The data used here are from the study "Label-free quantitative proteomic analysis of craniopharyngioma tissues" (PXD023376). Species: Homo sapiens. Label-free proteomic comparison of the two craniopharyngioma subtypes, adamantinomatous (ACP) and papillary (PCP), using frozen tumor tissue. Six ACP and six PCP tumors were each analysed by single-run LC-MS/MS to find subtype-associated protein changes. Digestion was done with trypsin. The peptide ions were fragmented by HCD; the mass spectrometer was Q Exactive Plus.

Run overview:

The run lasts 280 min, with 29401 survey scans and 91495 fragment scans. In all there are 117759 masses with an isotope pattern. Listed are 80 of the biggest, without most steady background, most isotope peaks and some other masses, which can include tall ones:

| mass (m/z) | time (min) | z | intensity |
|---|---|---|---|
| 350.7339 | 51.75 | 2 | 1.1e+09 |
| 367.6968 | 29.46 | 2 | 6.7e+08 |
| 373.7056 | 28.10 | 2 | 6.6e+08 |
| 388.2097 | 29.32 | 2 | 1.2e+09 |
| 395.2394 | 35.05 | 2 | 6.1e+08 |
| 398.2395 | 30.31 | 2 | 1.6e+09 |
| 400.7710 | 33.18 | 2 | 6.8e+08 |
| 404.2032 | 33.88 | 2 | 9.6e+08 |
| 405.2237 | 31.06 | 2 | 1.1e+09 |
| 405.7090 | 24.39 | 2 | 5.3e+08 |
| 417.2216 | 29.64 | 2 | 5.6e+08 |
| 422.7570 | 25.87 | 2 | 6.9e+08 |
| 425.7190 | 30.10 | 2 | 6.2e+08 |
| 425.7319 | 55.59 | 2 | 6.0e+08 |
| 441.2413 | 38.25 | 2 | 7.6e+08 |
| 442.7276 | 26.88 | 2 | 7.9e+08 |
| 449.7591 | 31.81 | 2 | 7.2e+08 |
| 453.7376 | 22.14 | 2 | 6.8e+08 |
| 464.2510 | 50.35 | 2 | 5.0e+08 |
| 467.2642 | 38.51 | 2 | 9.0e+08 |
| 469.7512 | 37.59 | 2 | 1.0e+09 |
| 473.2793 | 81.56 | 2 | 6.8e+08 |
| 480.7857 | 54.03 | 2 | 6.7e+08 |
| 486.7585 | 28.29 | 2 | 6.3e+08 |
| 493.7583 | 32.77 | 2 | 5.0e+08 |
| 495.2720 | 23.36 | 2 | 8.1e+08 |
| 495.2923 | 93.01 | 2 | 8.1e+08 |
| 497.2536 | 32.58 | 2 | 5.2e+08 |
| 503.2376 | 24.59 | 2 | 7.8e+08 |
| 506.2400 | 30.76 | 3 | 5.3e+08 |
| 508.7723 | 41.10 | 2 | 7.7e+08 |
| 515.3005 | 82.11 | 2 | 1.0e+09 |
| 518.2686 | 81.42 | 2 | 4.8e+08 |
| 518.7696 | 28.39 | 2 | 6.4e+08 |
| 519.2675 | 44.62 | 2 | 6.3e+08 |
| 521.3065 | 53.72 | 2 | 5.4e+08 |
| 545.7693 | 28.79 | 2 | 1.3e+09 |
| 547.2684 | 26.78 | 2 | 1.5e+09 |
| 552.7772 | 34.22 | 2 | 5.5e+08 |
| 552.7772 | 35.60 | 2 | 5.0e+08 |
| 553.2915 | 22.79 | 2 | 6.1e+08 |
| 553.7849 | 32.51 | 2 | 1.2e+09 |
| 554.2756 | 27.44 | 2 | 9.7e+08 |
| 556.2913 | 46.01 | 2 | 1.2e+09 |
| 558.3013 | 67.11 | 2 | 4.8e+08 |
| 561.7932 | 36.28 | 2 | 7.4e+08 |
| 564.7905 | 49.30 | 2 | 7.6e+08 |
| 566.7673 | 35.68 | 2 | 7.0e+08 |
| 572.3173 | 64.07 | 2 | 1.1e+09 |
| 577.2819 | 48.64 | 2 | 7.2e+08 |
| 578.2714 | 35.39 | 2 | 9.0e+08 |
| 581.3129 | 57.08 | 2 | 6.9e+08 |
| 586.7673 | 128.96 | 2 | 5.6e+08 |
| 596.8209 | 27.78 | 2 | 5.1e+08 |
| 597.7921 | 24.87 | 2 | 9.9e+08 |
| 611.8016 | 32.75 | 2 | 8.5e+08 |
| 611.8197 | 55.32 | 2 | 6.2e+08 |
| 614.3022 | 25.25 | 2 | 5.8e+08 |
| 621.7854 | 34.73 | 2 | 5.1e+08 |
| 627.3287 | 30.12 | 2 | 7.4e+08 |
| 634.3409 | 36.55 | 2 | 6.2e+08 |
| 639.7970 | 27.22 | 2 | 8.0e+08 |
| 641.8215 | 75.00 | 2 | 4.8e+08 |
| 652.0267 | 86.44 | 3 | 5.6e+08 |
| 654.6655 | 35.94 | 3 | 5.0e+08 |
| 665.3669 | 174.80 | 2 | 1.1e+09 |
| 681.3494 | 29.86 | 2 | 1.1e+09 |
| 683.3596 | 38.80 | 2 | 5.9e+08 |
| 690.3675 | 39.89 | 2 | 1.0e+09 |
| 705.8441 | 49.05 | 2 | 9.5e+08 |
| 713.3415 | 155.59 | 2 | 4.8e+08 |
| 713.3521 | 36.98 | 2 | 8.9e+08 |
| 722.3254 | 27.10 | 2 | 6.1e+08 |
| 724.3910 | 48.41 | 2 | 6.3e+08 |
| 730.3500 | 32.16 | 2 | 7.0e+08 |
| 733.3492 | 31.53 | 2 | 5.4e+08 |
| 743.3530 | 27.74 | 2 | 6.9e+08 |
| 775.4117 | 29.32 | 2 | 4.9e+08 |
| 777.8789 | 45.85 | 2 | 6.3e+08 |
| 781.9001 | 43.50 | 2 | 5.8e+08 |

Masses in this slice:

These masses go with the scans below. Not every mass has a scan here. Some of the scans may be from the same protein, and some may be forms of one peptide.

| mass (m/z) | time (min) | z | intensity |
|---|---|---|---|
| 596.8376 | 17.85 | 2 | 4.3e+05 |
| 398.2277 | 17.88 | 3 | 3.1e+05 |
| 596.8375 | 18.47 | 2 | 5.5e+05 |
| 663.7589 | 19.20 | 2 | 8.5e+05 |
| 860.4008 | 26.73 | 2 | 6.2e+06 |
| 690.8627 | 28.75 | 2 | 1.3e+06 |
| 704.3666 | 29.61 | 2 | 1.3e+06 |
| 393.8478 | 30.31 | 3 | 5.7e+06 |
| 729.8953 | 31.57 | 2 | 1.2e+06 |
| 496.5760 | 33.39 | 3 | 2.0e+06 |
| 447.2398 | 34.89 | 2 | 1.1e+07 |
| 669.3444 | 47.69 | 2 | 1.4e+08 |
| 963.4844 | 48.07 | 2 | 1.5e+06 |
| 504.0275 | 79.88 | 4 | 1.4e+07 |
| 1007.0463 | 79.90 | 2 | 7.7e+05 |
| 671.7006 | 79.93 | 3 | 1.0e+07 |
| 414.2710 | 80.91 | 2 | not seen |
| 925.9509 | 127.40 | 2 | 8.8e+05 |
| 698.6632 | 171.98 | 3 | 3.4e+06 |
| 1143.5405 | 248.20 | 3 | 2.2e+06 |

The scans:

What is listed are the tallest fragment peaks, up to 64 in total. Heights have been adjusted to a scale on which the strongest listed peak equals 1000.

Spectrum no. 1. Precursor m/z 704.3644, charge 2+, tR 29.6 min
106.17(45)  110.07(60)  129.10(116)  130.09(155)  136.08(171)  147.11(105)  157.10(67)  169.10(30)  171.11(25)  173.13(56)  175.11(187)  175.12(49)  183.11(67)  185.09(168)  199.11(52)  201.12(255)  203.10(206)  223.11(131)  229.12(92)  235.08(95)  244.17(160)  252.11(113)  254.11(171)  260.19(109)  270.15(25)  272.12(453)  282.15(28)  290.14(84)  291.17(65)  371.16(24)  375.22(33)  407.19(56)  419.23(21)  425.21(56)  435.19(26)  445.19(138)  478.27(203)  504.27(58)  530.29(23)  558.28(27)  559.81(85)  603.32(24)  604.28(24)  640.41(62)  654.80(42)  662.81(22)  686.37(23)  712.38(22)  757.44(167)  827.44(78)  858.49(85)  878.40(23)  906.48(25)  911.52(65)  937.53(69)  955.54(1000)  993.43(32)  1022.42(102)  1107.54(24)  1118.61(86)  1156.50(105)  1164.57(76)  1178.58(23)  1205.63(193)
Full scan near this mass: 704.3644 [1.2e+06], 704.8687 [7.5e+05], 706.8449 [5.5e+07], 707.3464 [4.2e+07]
Peaks accounted for: 955.54 y8 | 272.12 b3-H2O | 203.10 b2 | 478.27 y8(2+) | 1205.63 y10 | 175.11 a2 | 136.08 imm. Y | 185.09 b2-H2O | 757.44 y6 | 244.17 y2 | 130.09 y1-NH3 | 129.10 y1-H2O | 147.11 y1 | 1118.61 y9 | 858.49 y7 | 559.81 y9(2+) | 290.14 b3 | 1164.57 b10 | 937.53 y8-H2O | 199.11 internal-PT | 435.19 b4-H2O | 171.11 internal-PT-CO | 603.32 y10(2+) | 712.38 internal-PTPRPY
Sequences that fit:
1) TTSYPTPRPYPK: 0.99

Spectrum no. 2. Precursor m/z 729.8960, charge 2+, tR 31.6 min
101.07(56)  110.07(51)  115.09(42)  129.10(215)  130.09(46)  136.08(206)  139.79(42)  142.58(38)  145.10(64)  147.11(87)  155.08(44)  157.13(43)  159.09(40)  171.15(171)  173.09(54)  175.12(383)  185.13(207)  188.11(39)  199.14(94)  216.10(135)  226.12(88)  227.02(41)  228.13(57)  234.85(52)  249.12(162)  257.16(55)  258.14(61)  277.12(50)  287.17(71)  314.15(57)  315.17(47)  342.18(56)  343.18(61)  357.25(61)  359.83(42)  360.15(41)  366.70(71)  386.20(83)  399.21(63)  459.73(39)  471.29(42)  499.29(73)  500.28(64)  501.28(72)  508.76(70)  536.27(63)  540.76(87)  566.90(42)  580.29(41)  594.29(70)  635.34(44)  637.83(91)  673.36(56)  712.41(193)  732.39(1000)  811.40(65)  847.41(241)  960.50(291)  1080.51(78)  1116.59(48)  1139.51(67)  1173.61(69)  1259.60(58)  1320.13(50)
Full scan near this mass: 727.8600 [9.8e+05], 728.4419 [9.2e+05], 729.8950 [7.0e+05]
Peaks accounted for: 732.39 y6 | 175.12 y1 | 960.50 y8 | 847.41 y7 | 185.13 b2 | 216.10 internal-TGG | 637.83 y12(2+) | 499.29 b6 | 1173.61 y11 | 145.10 internal-AT-CO | 536.27 y4 | 399.21 y3 | 673.36 y13(2+) | 173.09 internal-AT | 110.07 imm. H | 1116.59 y10 | 315.17 internal-TGGV | 635.34 y5 | 155.08 internal-AT-H2O | 157.13 a2 | 471.29 a6
Sequences that fit:
1) IATGGVIDPVHSHR: 0.99

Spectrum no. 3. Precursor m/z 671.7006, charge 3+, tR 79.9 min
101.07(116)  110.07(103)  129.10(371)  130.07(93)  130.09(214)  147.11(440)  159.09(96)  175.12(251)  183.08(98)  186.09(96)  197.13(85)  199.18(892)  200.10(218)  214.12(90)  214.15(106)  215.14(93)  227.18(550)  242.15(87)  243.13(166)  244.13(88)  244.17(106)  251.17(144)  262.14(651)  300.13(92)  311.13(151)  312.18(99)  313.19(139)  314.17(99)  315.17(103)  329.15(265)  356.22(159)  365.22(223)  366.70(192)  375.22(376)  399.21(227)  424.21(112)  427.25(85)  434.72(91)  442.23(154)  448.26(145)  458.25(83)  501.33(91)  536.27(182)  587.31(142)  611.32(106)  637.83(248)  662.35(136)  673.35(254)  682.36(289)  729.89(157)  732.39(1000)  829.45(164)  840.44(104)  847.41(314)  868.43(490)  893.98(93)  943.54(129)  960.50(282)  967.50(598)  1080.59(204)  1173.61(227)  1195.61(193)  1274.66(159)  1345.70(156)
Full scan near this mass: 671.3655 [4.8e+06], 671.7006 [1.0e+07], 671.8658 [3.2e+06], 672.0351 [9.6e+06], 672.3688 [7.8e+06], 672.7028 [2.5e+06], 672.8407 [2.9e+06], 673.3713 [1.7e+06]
Against scan 2, the neutral mass is about 554.30 Da heavier. Recurring here: that scan's y3, y4, y6, y7, y8, y11, y12(2+) and y13(2+).
Peaks accounted for: 732.39 y6 | 199.18 a2 | 227.18 b2 | 847.41 y7 | 960.50 y8 | 329.15 internal-EAQ | 673.35 y13(2+) | 175.12 y1 | 637.83 y12(2+) | 1173.61 y11 | 399.21 y3 | 200.10 internal-AQ | 366.70 y6(2+) | 536.27 y4 | 243.13 internal-LE | 829.45 y16(2+) | 356.22 b3 | 1274.66 y12 | 729.89 y14(2+) | 1345.70 y13 | 442.23 internal-LEAQ | 311.13 internal-EAQ-H2O | 587.31 y11(2+) | 313.19 internal-AQI | 101.07 imm. Q | 424.21 y7(2+) | 214.15 internal-QI-CO | 315.17 internal-TGGV | 110.07 imm. H | 312.18 y2 | 314.17 internal-LEA | 215.14 internal-LE-CO | 214.12 internal-GGV | 242.15 internal-QI | 197.13 internal-PV | 427.25 b4
Sequences that fit:
1) LLEAQIATGGVIDPVHSHR: 0.99

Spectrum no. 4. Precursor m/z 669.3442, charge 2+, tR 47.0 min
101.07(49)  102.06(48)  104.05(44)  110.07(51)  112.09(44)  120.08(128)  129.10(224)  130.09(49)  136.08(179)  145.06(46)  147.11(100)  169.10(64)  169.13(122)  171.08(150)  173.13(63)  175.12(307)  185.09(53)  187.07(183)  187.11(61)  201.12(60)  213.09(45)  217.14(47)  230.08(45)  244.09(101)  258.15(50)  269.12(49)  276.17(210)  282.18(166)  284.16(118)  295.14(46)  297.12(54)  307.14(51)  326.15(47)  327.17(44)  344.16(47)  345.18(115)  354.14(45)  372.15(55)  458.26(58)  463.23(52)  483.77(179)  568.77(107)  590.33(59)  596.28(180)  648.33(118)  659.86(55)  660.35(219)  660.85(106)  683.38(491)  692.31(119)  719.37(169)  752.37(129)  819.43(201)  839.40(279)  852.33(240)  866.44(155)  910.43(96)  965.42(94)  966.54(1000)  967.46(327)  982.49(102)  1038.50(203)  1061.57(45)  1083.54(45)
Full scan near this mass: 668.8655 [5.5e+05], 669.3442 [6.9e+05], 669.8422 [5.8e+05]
Peaks accounted for: 966.54 y10 | 683.38 y7 | 175.12 y1 | 187.07 b2 | 483.77 y10(2+) | 284.16 internal-P(ox)GL | 244.09 b3 | 372.15 b5 | 102.06 imm. E | 344.16 a5 | 354.14 b5-H2O | 112.09 imm. R-NH3
Sequences that fit:
1) GEGGAP(ox)GLP(ox)GIAGPR: 0.35

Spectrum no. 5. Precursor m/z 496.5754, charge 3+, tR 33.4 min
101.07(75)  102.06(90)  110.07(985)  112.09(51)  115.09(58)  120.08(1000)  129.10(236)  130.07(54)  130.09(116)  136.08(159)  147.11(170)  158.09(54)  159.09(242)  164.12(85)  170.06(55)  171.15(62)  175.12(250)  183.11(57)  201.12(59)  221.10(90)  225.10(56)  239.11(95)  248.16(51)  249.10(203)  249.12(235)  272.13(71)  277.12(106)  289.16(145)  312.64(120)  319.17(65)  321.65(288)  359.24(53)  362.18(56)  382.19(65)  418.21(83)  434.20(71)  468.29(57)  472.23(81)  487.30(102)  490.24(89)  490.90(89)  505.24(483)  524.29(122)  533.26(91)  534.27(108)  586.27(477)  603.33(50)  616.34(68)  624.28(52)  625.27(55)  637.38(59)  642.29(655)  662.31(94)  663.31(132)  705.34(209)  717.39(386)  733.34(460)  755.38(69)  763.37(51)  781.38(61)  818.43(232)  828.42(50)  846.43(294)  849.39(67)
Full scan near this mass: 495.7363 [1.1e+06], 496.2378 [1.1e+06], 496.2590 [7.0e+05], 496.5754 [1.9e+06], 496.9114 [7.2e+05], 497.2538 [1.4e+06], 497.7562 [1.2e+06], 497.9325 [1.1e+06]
Peaks accounted for: 120.08 imm. F | 110.07 imm. H | 642.29 y5 | 505.24 y4 | 586.27 b4 | 733.34 b5 | 846.43 b6 | 321.65 y5(2+) | 175.12 y1 | 159.09 imm. W | 818.43 a6 | 705.34 a5 | 289.16 y2 | 312.64 y5-H2O(2+) | 102.06 imm. E | 490.90 prec-NH3(3+) | 418.21 y3 | 472.23 b3 | 272.13 y2-NH3 | 755.38 y6 | 225.10 internal-HS | 625.27 y5-NH3 | 158.09 y1-NH3 | 624.28 y5-H2O | 112.09 imm. R-NH3 | 828.42 b6-H2O
Sequences that fit:
1) RWENFIHSENR: 0.99
Probable second peptide in the scan: FETEQALR (2+), giving 277.12 b2 | 359.24 y3 | 487.30 y4 | 616.34 y5 | 717.39 y6

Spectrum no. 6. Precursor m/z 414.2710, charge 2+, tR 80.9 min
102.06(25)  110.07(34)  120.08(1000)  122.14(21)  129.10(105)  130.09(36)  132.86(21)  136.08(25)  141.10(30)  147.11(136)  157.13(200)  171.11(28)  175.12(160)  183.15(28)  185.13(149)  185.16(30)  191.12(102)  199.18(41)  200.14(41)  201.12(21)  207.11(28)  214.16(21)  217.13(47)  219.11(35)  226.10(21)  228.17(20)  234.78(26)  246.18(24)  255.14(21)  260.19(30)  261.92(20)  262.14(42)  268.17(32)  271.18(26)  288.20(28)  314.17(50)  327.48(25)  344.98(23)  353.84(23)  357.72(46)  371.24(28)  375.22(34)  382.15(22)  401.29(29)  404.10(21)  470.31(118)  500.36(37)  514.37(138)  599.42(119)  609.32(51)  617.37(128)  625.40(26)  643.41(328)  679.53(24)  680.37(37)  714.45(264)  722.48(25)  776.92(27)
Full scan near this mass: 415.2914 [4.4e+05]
Peaks accounted for: 643.41 y5 | 714.45 y6 | 157.13 a2 | 175.12 y1 | 185.13 b2 | 514.37 y4 | 314.17 b3 | 401.29 y3 | 288.20 y2 | 271.18 y2-NH3 | 625.40 y5-H2O | 102.06 imm. E
Sequences that fit:
1) LAELLLR: 0.45
2) IAELLLR: 0.45

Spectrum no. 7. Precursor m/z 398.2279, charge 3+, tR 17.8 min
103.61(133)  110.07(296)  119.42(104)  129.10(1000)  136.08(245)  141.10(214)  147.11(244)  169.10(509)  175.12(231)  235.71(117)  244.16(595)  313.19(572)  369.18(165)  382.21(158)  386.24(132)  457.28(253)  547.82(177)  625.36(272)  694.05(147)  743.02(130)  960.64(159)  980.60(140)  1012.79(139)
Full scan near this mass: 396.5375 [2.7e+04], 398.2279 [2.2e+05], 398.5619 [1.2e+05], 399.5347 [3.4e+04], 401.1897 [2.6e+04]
Peaks accounted for: 129.10 y1-H2O | 244.16 y2 | 313.19 y7(2+) | 625.36 y7 | 457.28 y5 | 147.11 y1 | 369.18 internal-PAEA | 382.21 internal-PAAAA | 386.24 y4
Sequences that fit:
1) AKPAEAPAAAAPK: 0.90

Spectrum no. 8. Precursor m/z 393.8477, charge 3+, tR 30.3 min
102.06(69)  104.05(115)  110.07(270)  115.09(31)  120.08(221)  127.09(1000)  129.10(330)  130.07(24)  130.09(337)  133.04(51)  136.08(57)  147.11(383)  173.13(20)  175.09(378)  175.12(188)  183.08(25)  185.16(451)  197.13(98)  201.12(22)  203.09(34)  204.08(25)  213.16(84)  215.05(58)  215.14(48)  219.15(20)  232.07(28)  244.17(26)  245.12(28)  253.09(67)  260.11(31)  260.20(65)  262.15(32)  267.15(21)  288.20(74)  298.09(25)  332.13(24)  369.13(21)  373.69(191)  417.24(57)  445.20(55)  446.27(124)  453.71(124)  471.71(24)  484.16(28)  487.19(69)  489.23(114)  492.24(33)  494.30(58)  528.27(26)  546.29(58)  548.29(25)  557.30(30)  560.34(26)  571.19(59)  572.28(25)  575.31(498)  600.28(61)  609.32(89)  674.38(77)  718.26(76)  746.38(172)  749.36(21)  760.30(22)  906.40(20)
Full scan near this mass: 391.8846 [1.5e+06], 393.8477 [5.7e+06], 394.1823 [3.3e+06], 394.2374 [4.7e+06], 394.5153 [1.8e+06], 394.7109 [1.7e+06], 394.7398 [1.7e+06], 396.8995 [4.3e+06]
Peaks accounted for: 147.11 y1 | 175.09 a2 | 130.09 y1-NH3 | 129.10 y1-H2O | 110.07 imm. H | 120.08 imm. F | 373.69 y6(2+) | 746.38 y6 | 453.71 y7(2+) | 104.05 imm. M | 489.23 y8(2+) | 609.32 y5 | 487.19 internal-HDSF | 260.20 y2 | 494.30 y4 | 445.20 y7-NH3(2+) | 133.04 imm. C(cam) | 203.09 b2 | 484.16 internal-AC(cam)HD | 906.40 y7
Sequences that fit:
1) AMAC(cam)HDSFLK: 0.99

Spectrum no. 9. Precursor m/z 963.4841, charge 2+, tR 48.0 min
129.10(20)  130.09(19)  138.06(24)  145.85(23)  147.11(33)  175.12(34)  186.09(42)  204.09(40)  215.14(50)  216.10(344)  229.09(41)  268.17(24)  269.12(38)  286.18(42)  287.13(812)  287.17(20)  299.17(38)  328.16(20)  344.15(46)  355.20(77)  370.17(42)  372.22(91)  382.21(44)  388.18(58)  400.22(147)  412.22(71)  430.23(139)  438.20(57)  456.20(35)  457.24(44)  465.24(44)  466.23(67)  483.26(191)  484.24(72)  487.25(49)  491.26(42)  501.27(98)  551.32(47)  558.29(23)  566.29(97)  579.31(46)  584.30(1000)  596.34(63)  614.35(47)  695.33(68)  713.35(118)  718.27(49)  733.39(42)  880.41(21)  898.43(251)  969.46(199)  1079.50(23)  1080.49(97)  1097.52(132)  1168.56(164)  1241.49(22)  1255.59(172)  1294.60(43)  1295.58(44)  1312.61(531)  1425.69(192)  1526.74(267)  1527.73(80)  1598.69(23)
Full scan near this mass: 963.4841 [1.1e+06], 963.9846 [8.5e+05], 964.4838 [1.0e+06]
Peaks accounted for: 584.30 y6 | 287.13 b3 | 1312.61 y14 | 216.10 b2 | 1526.74 y16 | 898.43 y9 | 969.46 y10 | 1425.69 y15 | 483.26 b5-H2O | 1255.59 y13 | 1168.56 y12 | 400.22 b4 | 430.23 y4 | 1097.52 y11 | 713.35 y7 | 501.27 b5 | 1080.49 y11-NH3 | 566.29 y6-H2O | 372.22 a4 | 484.24 b5-NH3 | 412.22 y4-H2O | 695.33 y7-H2O | 596.34 b6-H2O | 438.20 internal-PGPGE | 215.14 internal-IT | 487.25 y5 | 614.35 b6 | 344.15 internal-GSAQ | 1295.58 y14-NH3 | 382.21 b4-H2O | 1294.60 y14-H2O | 286.18 internal-AIT | 186.09 internal-NA | 299.17 internal-NAI | 269.12 b3-H2O | 147.11 y1 | 268.17 internal-AIT-H2O | 880.41 y9-H2O | 129.10 y1-H2O | 328.16 internal-AQAG | 130.09 y1-NH3
Sequences that fit:
1) TNAITLGSAQAGQEPGPGEK: 0.99

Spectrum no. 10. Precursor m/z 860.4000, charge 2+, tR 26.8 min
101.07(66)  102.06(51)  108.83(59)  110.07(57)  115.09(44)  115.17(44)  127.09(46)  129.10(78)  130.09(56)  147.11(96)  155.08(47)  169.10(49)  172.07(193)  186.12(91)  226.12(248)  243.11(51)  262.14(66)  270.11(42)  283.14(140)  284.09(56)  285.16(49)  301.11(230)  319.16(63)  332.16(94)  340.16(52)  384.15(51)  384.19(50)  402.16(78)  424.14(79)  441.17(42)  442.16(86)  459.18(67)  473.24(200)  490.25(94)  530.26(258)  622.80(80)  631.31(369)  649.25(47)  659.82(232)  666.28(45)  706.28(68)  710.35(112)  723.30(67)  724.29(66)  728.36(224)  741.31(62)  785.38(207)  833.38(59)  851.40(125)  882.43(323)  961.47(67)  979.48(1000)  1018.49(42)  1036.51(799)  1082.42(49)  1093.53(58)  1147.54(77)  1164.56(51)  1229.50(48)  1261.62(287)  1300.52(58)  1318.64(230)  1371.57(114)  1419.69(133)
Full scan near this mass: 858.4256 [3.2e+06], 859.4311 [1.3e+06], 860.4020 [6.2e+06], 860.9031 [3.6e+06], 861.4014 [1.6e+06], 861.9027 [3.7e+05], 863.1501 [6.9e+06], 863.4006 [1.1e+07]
Peaks accounted for: 979.48 y11 | 1036.51 y12 | 882.43 y10 | 1261.62 y14 | 530.26 y6 | 226.12 internal-PQ | 659.82 y15(2+) | 1318.64 y15 | 301.11 b3 | 728.36 y8 | 785.38 y9 | 473.24 y5 | 172.07 b2 | 283.14 internal-GPQ | 1419.69 y16 | 851.40 prec-H2O(2+) | 710.35 y16(2+) | 147.11 y1 | 490.25 y11(2+) | 442.16 b5-NH3 | 622.80 y14-NH3(2+) | 129.10 y1-H2O | 402.16 b4 | 1147.54 y13-NH3 | 723.30 b8-H2O | 459.18 b5 | 961.47 y11-H2O | 724.29 b8-NH3 | 101.07 imm. Q | 262.14 y2 | 319.16 y3 | 741.31 b8 | 284.09 b3-NH3 | 130.09 y1-NH3 | 340.16 internal-GPQG | 102.06 imm. E | 1164.56 y13 | 384.15 b4-H2O | 384.19 y9-H2O(2+) | 155.08 internal-GP | 127.09 internal-GP-CO | 666.28 b7-H2O | 441.17 b5-H2O | 1018.49 y12-H2O
Sequences that fit:
1) NGETGPQGPPGPTGPGGDK: 0.99

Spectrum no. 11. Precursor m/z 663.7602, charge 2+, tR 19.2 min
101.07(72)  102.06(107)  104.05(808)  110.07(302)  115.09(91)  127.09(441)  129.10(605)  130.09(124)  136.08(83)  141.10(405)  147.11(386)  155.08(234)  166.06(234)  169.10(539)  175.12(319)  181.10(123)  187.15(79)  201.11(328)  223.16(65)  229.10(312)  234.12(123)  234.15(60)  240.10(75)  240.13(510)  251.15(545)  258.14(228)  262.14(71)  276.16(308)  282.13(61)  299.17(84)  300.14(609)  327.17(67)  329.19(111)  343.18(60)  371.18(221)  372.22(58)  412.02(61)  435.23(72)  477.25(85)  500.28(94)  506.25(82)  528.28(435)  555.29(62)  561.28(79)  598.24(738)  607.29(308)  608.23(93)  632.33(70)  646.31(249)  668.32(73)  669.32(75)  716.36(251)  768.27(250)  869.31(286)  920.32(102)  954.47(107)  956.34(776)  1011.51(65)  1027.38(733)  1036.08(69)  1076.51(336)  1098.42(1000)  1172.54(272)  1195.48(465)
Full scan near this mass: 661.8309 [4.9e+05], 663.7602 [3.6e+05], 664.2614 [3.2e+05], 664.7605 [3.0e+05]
Peaks accounted for: 1098.42 y10 | 104.05 imm. M | 956.34 y8 | 598.24 y11(2+) | 1027.38 y9 | 300.14 b3 | 129.10 y1-H2O | 169.10 internal-PA | 240.13 internal-PAA | 1195.48 y11 | 141.10 internal-PA-CO | 147.11 y1 | 201.11 a2 | 229.10 b2 | 276.16 y2 | 869.31 y7 | 768.27 y6 | 258.14 y2-H2O | 371.18 b4 | 130.09 y1-NH3 | 102.06 imm. E | 608.23 y5 | 327.17 internal-PAAS | 282.13 b3-H2O | 343.18 a4
Sequences that fit:
1) MPAASTC(cam)C(cam)GDEK: 0.99

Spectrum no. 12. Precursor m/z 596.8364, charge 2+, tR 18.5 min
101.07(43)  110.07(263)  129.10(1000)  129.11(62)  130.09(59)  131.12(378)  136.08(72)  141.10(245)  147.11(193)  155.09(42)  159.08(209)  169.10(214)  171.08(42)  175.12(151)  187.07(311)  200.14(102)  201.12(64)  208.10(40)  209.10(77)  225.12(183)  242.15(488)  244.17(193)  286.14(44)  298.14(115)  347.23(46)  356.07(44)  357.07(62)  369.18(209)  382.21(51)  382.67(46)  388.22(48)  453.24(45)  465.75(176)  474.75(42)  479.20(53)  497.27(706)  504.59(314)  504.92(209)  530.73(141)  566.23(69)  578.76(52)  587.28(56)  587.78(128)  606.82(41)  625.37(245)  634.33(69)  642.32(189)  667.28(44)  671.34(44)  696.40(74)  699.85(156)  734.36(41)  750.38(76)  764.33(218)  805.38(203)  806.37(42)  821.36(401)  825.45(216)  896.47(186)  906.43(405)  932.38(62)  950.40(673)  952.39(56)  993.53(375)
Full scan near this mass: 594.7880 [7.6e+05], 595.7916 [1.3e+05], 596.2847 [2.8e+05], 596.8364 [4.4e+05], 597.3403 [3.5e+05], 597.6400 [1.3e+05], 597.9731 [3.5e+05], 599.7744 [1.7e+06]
The same neutral mass as scan 7, at another charge. The peaks in common include scan 7's y1, y2 and y7.
Peaks accounted for: 129.10 y1-H2O | 497.27 b5 | 993.53 y11 | 625.37 y7 | 825.45 y9 | 369.18 internal-PAEA | 244.17 y2 | 147.11 y1 | 896.47 y10 | 298.14 internal-PAE | 200.14 b2 | 696.40 y8 | 130.09 y1-NH3 | 382.21 internal-PAAAA
Sequences that fit:
1) AKPAEAPAAAAPK: 0.99

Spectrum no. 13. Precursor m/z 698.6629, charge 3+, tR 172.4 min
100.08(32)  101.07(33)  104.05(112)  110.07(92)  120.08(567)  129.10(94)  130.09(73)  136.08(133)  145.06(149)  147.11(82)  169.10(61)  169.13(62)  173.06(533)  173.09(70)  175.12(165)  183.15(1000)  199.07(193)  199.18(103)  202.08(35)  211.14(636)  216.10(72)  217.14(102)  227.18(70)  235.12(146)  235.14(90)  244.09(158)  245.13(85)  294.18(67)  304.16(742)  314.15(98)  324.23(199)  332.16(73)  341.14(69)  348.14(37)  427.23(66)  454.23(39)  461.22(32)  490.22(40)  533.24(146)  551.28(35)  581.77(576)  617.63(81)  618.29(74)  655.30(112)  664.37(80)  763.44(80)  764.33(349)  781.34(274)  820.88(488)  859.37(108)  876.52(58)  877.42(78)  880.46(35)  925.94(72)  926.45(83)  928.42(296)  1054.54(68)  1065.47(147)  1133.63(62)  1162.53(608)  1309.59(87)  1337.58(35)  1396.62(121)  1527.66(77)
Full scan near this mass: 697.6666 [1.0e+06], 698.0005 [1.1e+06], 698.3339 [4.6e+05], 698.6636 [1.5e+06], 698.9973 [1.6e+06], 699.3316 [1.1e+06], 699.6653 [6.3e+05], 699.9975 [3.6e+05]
Peaks accounted for: 183.15 internal-PI-CO | 304.16 y2 | 211.14 internal-PI | 1162.53 y9 | 581.77 y9(2+) | 120.08 imm. F | 173.06 b2 | 820.88 y13(2+) | 764.33 y12(2+) | 928.42 y7 | 781.34 y6 | 324.23 internal-PII | 175.12 y1 | 244.09 b3 | 145.06 a2 | 1065.47 y8 | 235.12 internal-PH | 533.24 y8(2+) | 136.08 imm. Y | 1396.62 y11 | 655.30 y10(2+) | 104.05 imm. M | 199.18 internal-II-CO | 217.14 internal-IM-CO | 314.15 internal-IMS-H2O | 110.07 imm. H | 1309.59 y10 | 245.13 internal-IM | 617.63 y15(3+) | 877.42 y14(2+) | 1527.66 y12 | 618.29 y5 | 332.16 internal-IMS | 216.10 a3 | 925.94 y15(2+) | 227.18 internal-II | 341.14 b4 | 169.10 internal-AP | 490.22 y4 | 454.23 b5 | 101.07 imm. Q
Sequences that fit:
1) N(deam)GAPIIMSFPHFYQADER: 0.95

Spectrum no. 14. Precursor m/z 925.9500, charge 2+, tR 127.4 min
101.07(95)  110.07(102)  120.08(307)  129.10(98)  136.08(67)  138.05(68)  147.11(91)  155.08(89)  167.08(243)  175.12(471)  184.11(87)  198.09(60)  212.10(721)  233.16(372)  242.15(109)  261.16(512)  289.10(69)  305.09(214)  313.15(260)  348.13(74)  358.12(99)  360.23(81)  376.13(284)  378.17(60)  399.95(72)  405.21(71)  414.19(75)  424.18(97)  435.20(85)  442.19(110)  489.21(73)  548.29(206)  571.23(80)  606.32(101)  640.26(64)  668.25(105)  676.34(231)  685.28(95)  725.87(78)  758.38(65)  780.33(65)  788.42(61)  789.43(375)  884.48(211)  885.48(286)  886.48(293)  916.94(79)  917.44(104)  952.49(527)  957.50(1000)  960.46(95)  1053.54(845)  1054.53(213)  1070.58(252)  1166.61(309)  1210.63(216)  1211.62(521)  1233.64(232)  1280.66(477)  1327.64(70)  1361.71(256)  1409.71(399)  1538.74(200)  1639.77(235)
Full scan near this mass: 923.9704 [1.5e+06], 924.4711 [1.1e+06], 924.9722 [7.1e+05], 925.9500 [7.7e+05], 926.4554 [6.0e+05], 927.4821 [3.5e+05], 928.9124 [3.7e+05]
Peaks accounted for: 1053.54 y8 | 212.10 b2 | 952.49 y7 | 1280.66 y10 | 175.12 y1 | 1409.71 y11 | 789.43 y6 | 1166.61 y9 | 313.15 b3 | 676.34 y5 | 548.29 y4 | 1538.74 y12 | 442.19 b4 | 242.15 internal-LQ | 668.25 b6-NH3 | 917.44 prec-NH3(2+) | 424.18 b4-H2O | 101.07 imm. Q | 685.28 b6 | 184.11 a2 | 435.20 y3 | 571.23 b5 | 916.94 prec-H2O(2+) | 405.21 internal-YLQ | 136.08 imm. Y
Sequences that fit:
1) PNTEENLTYLQLMER: 0.99

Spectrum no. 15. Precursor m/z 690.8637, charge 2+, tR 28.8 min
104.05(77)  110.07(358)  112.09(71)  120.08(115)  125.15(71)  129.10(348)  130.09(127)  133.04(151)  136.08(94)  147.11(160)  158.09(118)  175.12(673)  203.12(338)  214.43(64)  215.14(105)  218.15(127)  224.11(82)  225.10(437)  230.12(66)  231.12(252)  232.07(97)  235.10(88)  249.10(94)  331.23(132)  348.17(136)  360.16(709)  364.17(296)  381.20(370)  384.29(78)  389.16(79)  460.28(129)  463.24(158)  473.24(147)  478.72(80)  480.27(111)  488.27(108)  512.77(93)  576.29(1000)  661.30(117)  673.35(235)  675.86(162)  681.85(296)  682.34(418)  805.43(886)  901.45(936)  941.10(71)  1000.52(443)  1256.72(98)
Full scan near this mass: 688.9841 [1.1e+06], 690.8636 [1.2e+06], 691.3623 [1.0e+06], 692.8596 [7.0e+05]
Peaks accounted for: 576.29 y5 | 901.45 y8 | 805.43 b7 | 175.12 y1 | 1000.52 y9 | 225.10 b2 | 682.34 prec-NH3(2+) | 381.20 b3 | 110.07 imm. H | 364.17 b3-NH3 | 681.85 prec-H2O(2+) | 463.24 b4-NH3 | 133.04 imm. C(cam) | 158.09 y1-NH3 | 480.27 b4 | 488.27 b9(2+) | 232.07 internal-AC(cam) | 389.16 y3-NH3 | 112.09 imm. R-NH3
Sequences that fit:
1) SHRVPLDVAC(cam)AR: 0.99

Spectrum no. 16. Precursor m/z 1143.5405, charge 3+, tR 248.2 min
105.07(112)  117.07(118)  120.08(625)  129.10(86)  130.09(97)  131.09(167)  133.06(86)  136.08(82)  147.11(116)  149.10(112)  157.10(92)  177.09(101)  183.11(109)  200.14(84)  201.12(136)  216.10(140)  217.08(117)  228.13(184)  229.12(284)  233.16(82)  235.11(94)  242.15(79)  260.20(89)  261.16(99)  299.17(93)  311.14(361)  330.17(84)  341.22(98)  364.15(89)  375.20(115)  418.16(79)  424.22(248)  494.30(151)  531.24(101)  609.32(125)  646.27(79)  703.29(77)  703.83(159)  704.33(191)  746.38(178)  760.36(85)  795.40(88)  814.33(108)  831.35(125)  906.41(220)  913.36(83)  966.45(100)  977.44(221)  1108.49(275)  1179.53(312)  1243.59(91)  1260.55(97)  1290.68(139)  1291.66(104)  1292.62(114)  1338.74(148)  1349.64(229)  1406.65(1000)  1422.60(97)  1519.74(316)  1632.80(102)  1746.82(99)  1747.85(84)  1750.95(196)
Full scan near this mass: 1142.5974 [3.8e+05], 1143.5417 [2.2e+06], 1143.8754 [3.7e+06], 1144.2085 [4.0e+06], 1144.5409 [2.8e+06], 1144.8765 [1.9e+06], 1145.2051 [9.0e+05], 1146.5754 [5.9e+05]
Against scan 8, this peptide measures about 2249.08 Da heavier. Recurring here: that scan's y1, y2, y4, y5, y6 and y7.
Peaks accounted for: 1406.65 y13 | 120.08 imm. F | 1519.74 y14 | 1179.53 y10 | 229.12 b2 | 1108.49 y9 | 1349.64 y12 | 977.44 y8 | 906.41 y7 | 704.33 y13(2+) isotope | 228.13 internal-LN | 746.38 y6 | 703.83 y13(2+) | 494.30 y4 | 216.10 internal-TN | 201.12 a2 | 609.32 y5 | 831.35 b8 | 217.08 internal-DT | 147.11 y1 | 375.20 internal-FLN | 1292.62 y11 | 814.33 b8-NH3 | 1632.80 y15 | 531.24 b5 | 261.16 internal-FL | 341.22 internal-LNL | 130.09 y1-NH3 | 1422.60 b13 | 235.11 internal-FS | 299.17 internal-GQL | 364.15 internal-FSE | 260.20 y2 | 129.10 y1-H2O | 760.36 y14(2+) | 330.17 b3 | 200.14 internal-LN-CO | 233.16 internal-FL-CO | 646.27 b6 | 418.16 internal-DTNS | 242.15 internal-QL | 703.29 b7
Sequences that fit:
1) LDTNSDGQLDFSEFLNLIGGLAMAC(cam)HDSFLK: 0.99

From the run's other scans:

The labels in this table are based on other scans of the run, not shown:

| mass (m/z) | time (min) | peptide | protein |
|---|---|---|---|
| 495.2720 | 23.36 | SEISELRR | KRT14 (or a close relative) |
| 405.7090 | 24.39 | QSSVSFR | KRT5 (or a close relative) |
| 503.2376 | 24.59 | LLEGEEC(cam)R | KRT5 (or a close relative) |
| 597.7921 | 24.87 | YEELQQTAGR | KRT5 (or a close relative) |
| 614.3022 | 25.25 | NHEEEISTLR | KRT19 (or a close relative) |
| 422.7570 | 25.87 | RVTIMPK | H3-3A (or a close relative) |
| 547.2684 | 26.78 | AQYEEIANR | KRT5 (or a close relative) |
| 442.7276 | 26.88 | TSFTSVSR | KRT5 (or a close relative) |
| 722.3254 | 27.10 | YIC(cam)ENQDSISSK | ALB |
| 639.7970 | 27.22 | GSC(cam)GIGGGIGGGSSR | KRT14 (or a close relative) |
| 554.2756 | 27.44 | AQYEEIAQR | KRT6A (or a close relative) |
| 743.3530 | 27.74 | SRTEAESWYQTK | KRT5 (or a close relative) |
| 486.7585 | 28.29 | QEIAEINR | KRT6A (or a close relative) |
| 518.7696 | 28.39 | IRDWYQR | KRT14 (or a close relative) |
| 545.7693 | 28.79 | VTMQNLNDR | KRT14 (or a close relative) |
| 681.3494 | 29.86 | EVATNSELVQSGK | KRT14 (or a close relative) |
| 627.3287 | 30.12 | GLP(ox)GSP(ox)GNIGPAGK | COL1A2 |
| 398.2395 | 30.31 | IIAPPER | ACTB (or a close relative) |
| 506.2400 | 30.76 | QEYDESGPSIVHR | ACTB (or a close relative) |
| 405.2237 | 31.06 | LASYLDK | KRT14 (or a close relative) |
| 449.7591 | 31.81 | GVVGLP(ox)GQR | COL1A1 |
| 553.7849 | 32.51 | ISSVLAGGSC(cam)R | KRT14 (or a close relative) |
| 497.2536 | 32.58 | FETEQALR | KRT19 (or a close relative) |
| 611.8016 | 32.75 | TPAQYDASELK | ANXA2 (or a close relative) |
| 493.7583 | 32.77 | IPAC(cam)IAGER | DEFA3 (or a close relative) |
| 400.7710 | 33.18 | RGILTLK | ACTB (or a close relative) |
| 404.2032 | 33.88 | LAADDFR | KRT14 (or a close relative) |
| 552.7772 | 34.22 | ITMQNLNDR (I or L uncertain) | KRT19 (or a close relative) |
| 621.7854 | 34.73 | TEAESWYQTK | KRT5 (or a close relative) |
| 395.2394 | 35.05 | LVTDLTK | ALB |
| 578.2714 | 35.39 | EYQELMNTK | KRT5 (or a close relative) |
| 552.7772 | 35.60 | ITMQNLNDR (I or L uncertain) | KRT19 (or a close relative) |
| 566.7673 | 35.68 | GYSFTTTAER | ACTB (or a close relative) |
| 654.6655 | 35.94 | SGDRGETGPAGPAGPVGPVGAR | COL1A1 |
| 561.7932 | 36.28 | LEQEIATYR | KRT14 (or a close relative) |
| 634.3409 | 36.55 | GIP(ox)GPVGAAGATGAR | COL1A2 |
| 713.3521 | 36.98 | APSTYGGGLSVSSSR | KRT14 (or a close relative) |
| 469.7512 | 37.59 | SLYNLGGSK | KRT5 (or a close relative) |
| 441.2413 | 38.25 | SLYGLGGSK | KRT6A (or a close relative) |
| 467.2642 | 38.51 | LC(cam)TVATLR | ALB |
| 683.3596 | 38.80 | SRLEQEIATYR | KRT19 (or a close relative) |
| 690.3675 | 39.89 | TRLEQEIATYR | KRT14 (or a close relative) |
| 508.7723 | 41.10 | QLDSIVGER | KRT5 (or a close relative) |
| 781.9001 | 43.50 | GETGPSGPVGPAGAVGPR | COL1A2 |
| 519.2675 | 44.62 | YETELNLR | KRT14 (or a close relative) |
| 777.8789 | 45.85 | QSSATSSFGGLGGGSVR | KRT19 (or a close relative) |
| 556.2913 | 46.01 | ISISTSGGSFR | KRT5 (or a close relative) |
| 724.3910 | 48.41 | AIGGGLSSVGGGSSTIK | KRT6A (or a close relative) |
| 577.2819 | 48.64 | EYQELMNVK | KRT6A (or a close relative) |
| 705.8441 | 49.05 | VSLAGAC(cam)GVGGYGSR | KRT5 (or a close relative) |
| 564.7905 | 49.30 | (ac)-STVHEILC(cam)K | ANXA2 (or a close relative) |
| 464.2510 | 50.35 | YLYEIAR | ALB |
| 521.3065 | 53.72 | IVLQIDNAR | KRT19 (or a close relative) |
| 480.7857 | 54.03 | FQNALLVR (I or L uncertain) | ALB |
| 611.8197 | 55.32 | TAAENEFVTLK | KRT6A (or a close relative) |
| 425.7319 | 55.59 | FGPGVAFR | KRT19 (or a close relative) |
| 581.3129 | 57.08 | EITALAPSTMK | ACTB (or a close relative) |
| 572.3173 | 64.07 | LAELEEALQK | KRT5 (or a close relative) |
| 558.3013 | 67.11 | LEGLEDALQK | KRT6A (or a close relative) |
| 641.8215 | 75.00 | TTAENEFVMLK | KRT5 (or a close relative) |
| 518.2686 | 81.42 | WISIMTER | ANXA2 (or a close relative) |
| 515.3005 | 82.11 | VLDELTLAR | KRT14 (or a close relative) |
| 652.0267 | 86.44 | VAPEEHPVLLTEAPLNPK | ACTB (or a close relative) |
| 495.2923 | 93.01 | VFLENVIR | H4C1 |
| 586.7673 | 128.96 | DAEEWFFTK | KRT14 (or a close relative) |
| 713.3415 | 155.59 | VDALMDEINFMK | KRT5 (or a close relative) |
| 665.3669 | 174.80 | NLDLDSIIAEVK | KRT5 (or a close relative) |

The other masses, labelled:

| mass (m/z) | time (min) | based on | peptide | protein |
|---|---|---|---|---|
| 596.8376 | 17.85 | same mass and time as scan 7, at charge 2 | AKPAEAPAAAAPK | DLST |
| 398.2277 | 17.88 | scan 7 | AKPAEAPAAAAPK | DLST |
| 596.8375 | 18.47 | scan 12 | AKPAEAPAAAAPK | DLST |
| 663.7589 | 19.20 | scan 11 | MPAASTC(cam)C(cam)GDEK | SEC16A |
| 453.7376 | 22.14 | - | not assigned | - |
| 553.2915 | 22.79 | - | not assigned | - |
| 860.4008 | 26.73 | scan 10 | NGETGPQGPPGPTGPGGDK | COL3A1 |
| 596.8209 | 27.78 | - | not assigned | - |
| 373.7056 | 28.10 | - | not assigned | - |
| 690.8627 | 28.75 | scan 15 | SHRVPLDVAC(cam)AR | PLEC |
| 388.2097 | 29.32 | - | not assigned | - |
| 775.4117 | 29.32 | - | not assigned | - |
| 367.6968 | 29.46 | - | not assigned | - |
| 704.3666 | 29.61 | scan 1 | TTSYPTPRPYPK | CLDN1 |
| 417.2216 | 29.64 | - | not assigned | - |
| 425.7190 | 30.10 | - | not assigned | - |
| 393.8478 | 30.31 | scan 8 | AMAC(cam)HDSFLK | S100A11 |
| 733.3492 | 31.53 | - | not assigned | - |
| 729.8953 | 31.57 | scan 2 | IATGGVIDPVHSHR | PLEC (or a close relative) |
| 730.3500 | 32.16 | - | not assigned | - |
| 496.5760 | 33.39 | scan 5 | RWENFIHSENR | CSNK2A2 |
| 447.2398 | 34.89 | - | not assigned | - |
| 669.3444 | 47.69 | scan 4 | GEGGAP(ox)GLP(ox)GIAGPR (only a guess) | COL3A1, if the peptide is right |
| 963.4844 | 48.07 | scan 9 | TNAITLGSAQAGQEPGPGEK | RAB25 |
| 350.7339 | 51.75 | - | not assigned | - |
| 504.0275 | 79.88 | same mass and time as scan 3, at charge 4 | LLEAQIATGGVIDPVHSHR | PLEC (or a close relative) |
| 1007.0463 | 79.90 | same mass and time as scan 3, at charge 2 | LLEAQIATGGVIDPVHSHR | PLEC (or a close relative) |
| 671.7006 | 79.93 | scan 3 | LLEAQIATGGVIDPVHSHR | PLEC (or a close relative) |
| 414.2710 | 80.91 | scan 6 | LAELLLR (I or L uncertain) | SEC16A (or a close relative) |
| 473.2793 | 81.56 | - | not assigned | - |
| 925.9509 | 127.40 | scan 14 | PNTEENLTYLQLMER | PLEC |
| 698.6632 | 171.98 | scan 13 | N(deam)GAPIIMSFPHFYQADER | SCARB2 |
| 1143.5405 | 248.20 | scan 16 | LDTNSDGQLDFSEFLNLIGGLAMAC(cam)HDSFLK | S100A11 |

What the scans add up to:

- Scans 2, 3, 14 and 15: 4 peptides of Plectin (PLEC, Q15149). These scans cover residues 2942-2960, 3286-3297 and 4230-4244 of its 4684 residues. 2 of the peptides could also come from a close relative.
- Scans 6 and 11: 2 peptides of Protein transport protein Sec16A (SEC16A, O15027). These scans cover residues 1556-1562 and 1686-1697 of its 2357 residues. 1 of the peptides could also come from a close relative.
- Scans 8 and 16: 2 peptides of Protein S100-A11 (S100A11, P31949). These scans cover residues 67-97 of its 105 residues.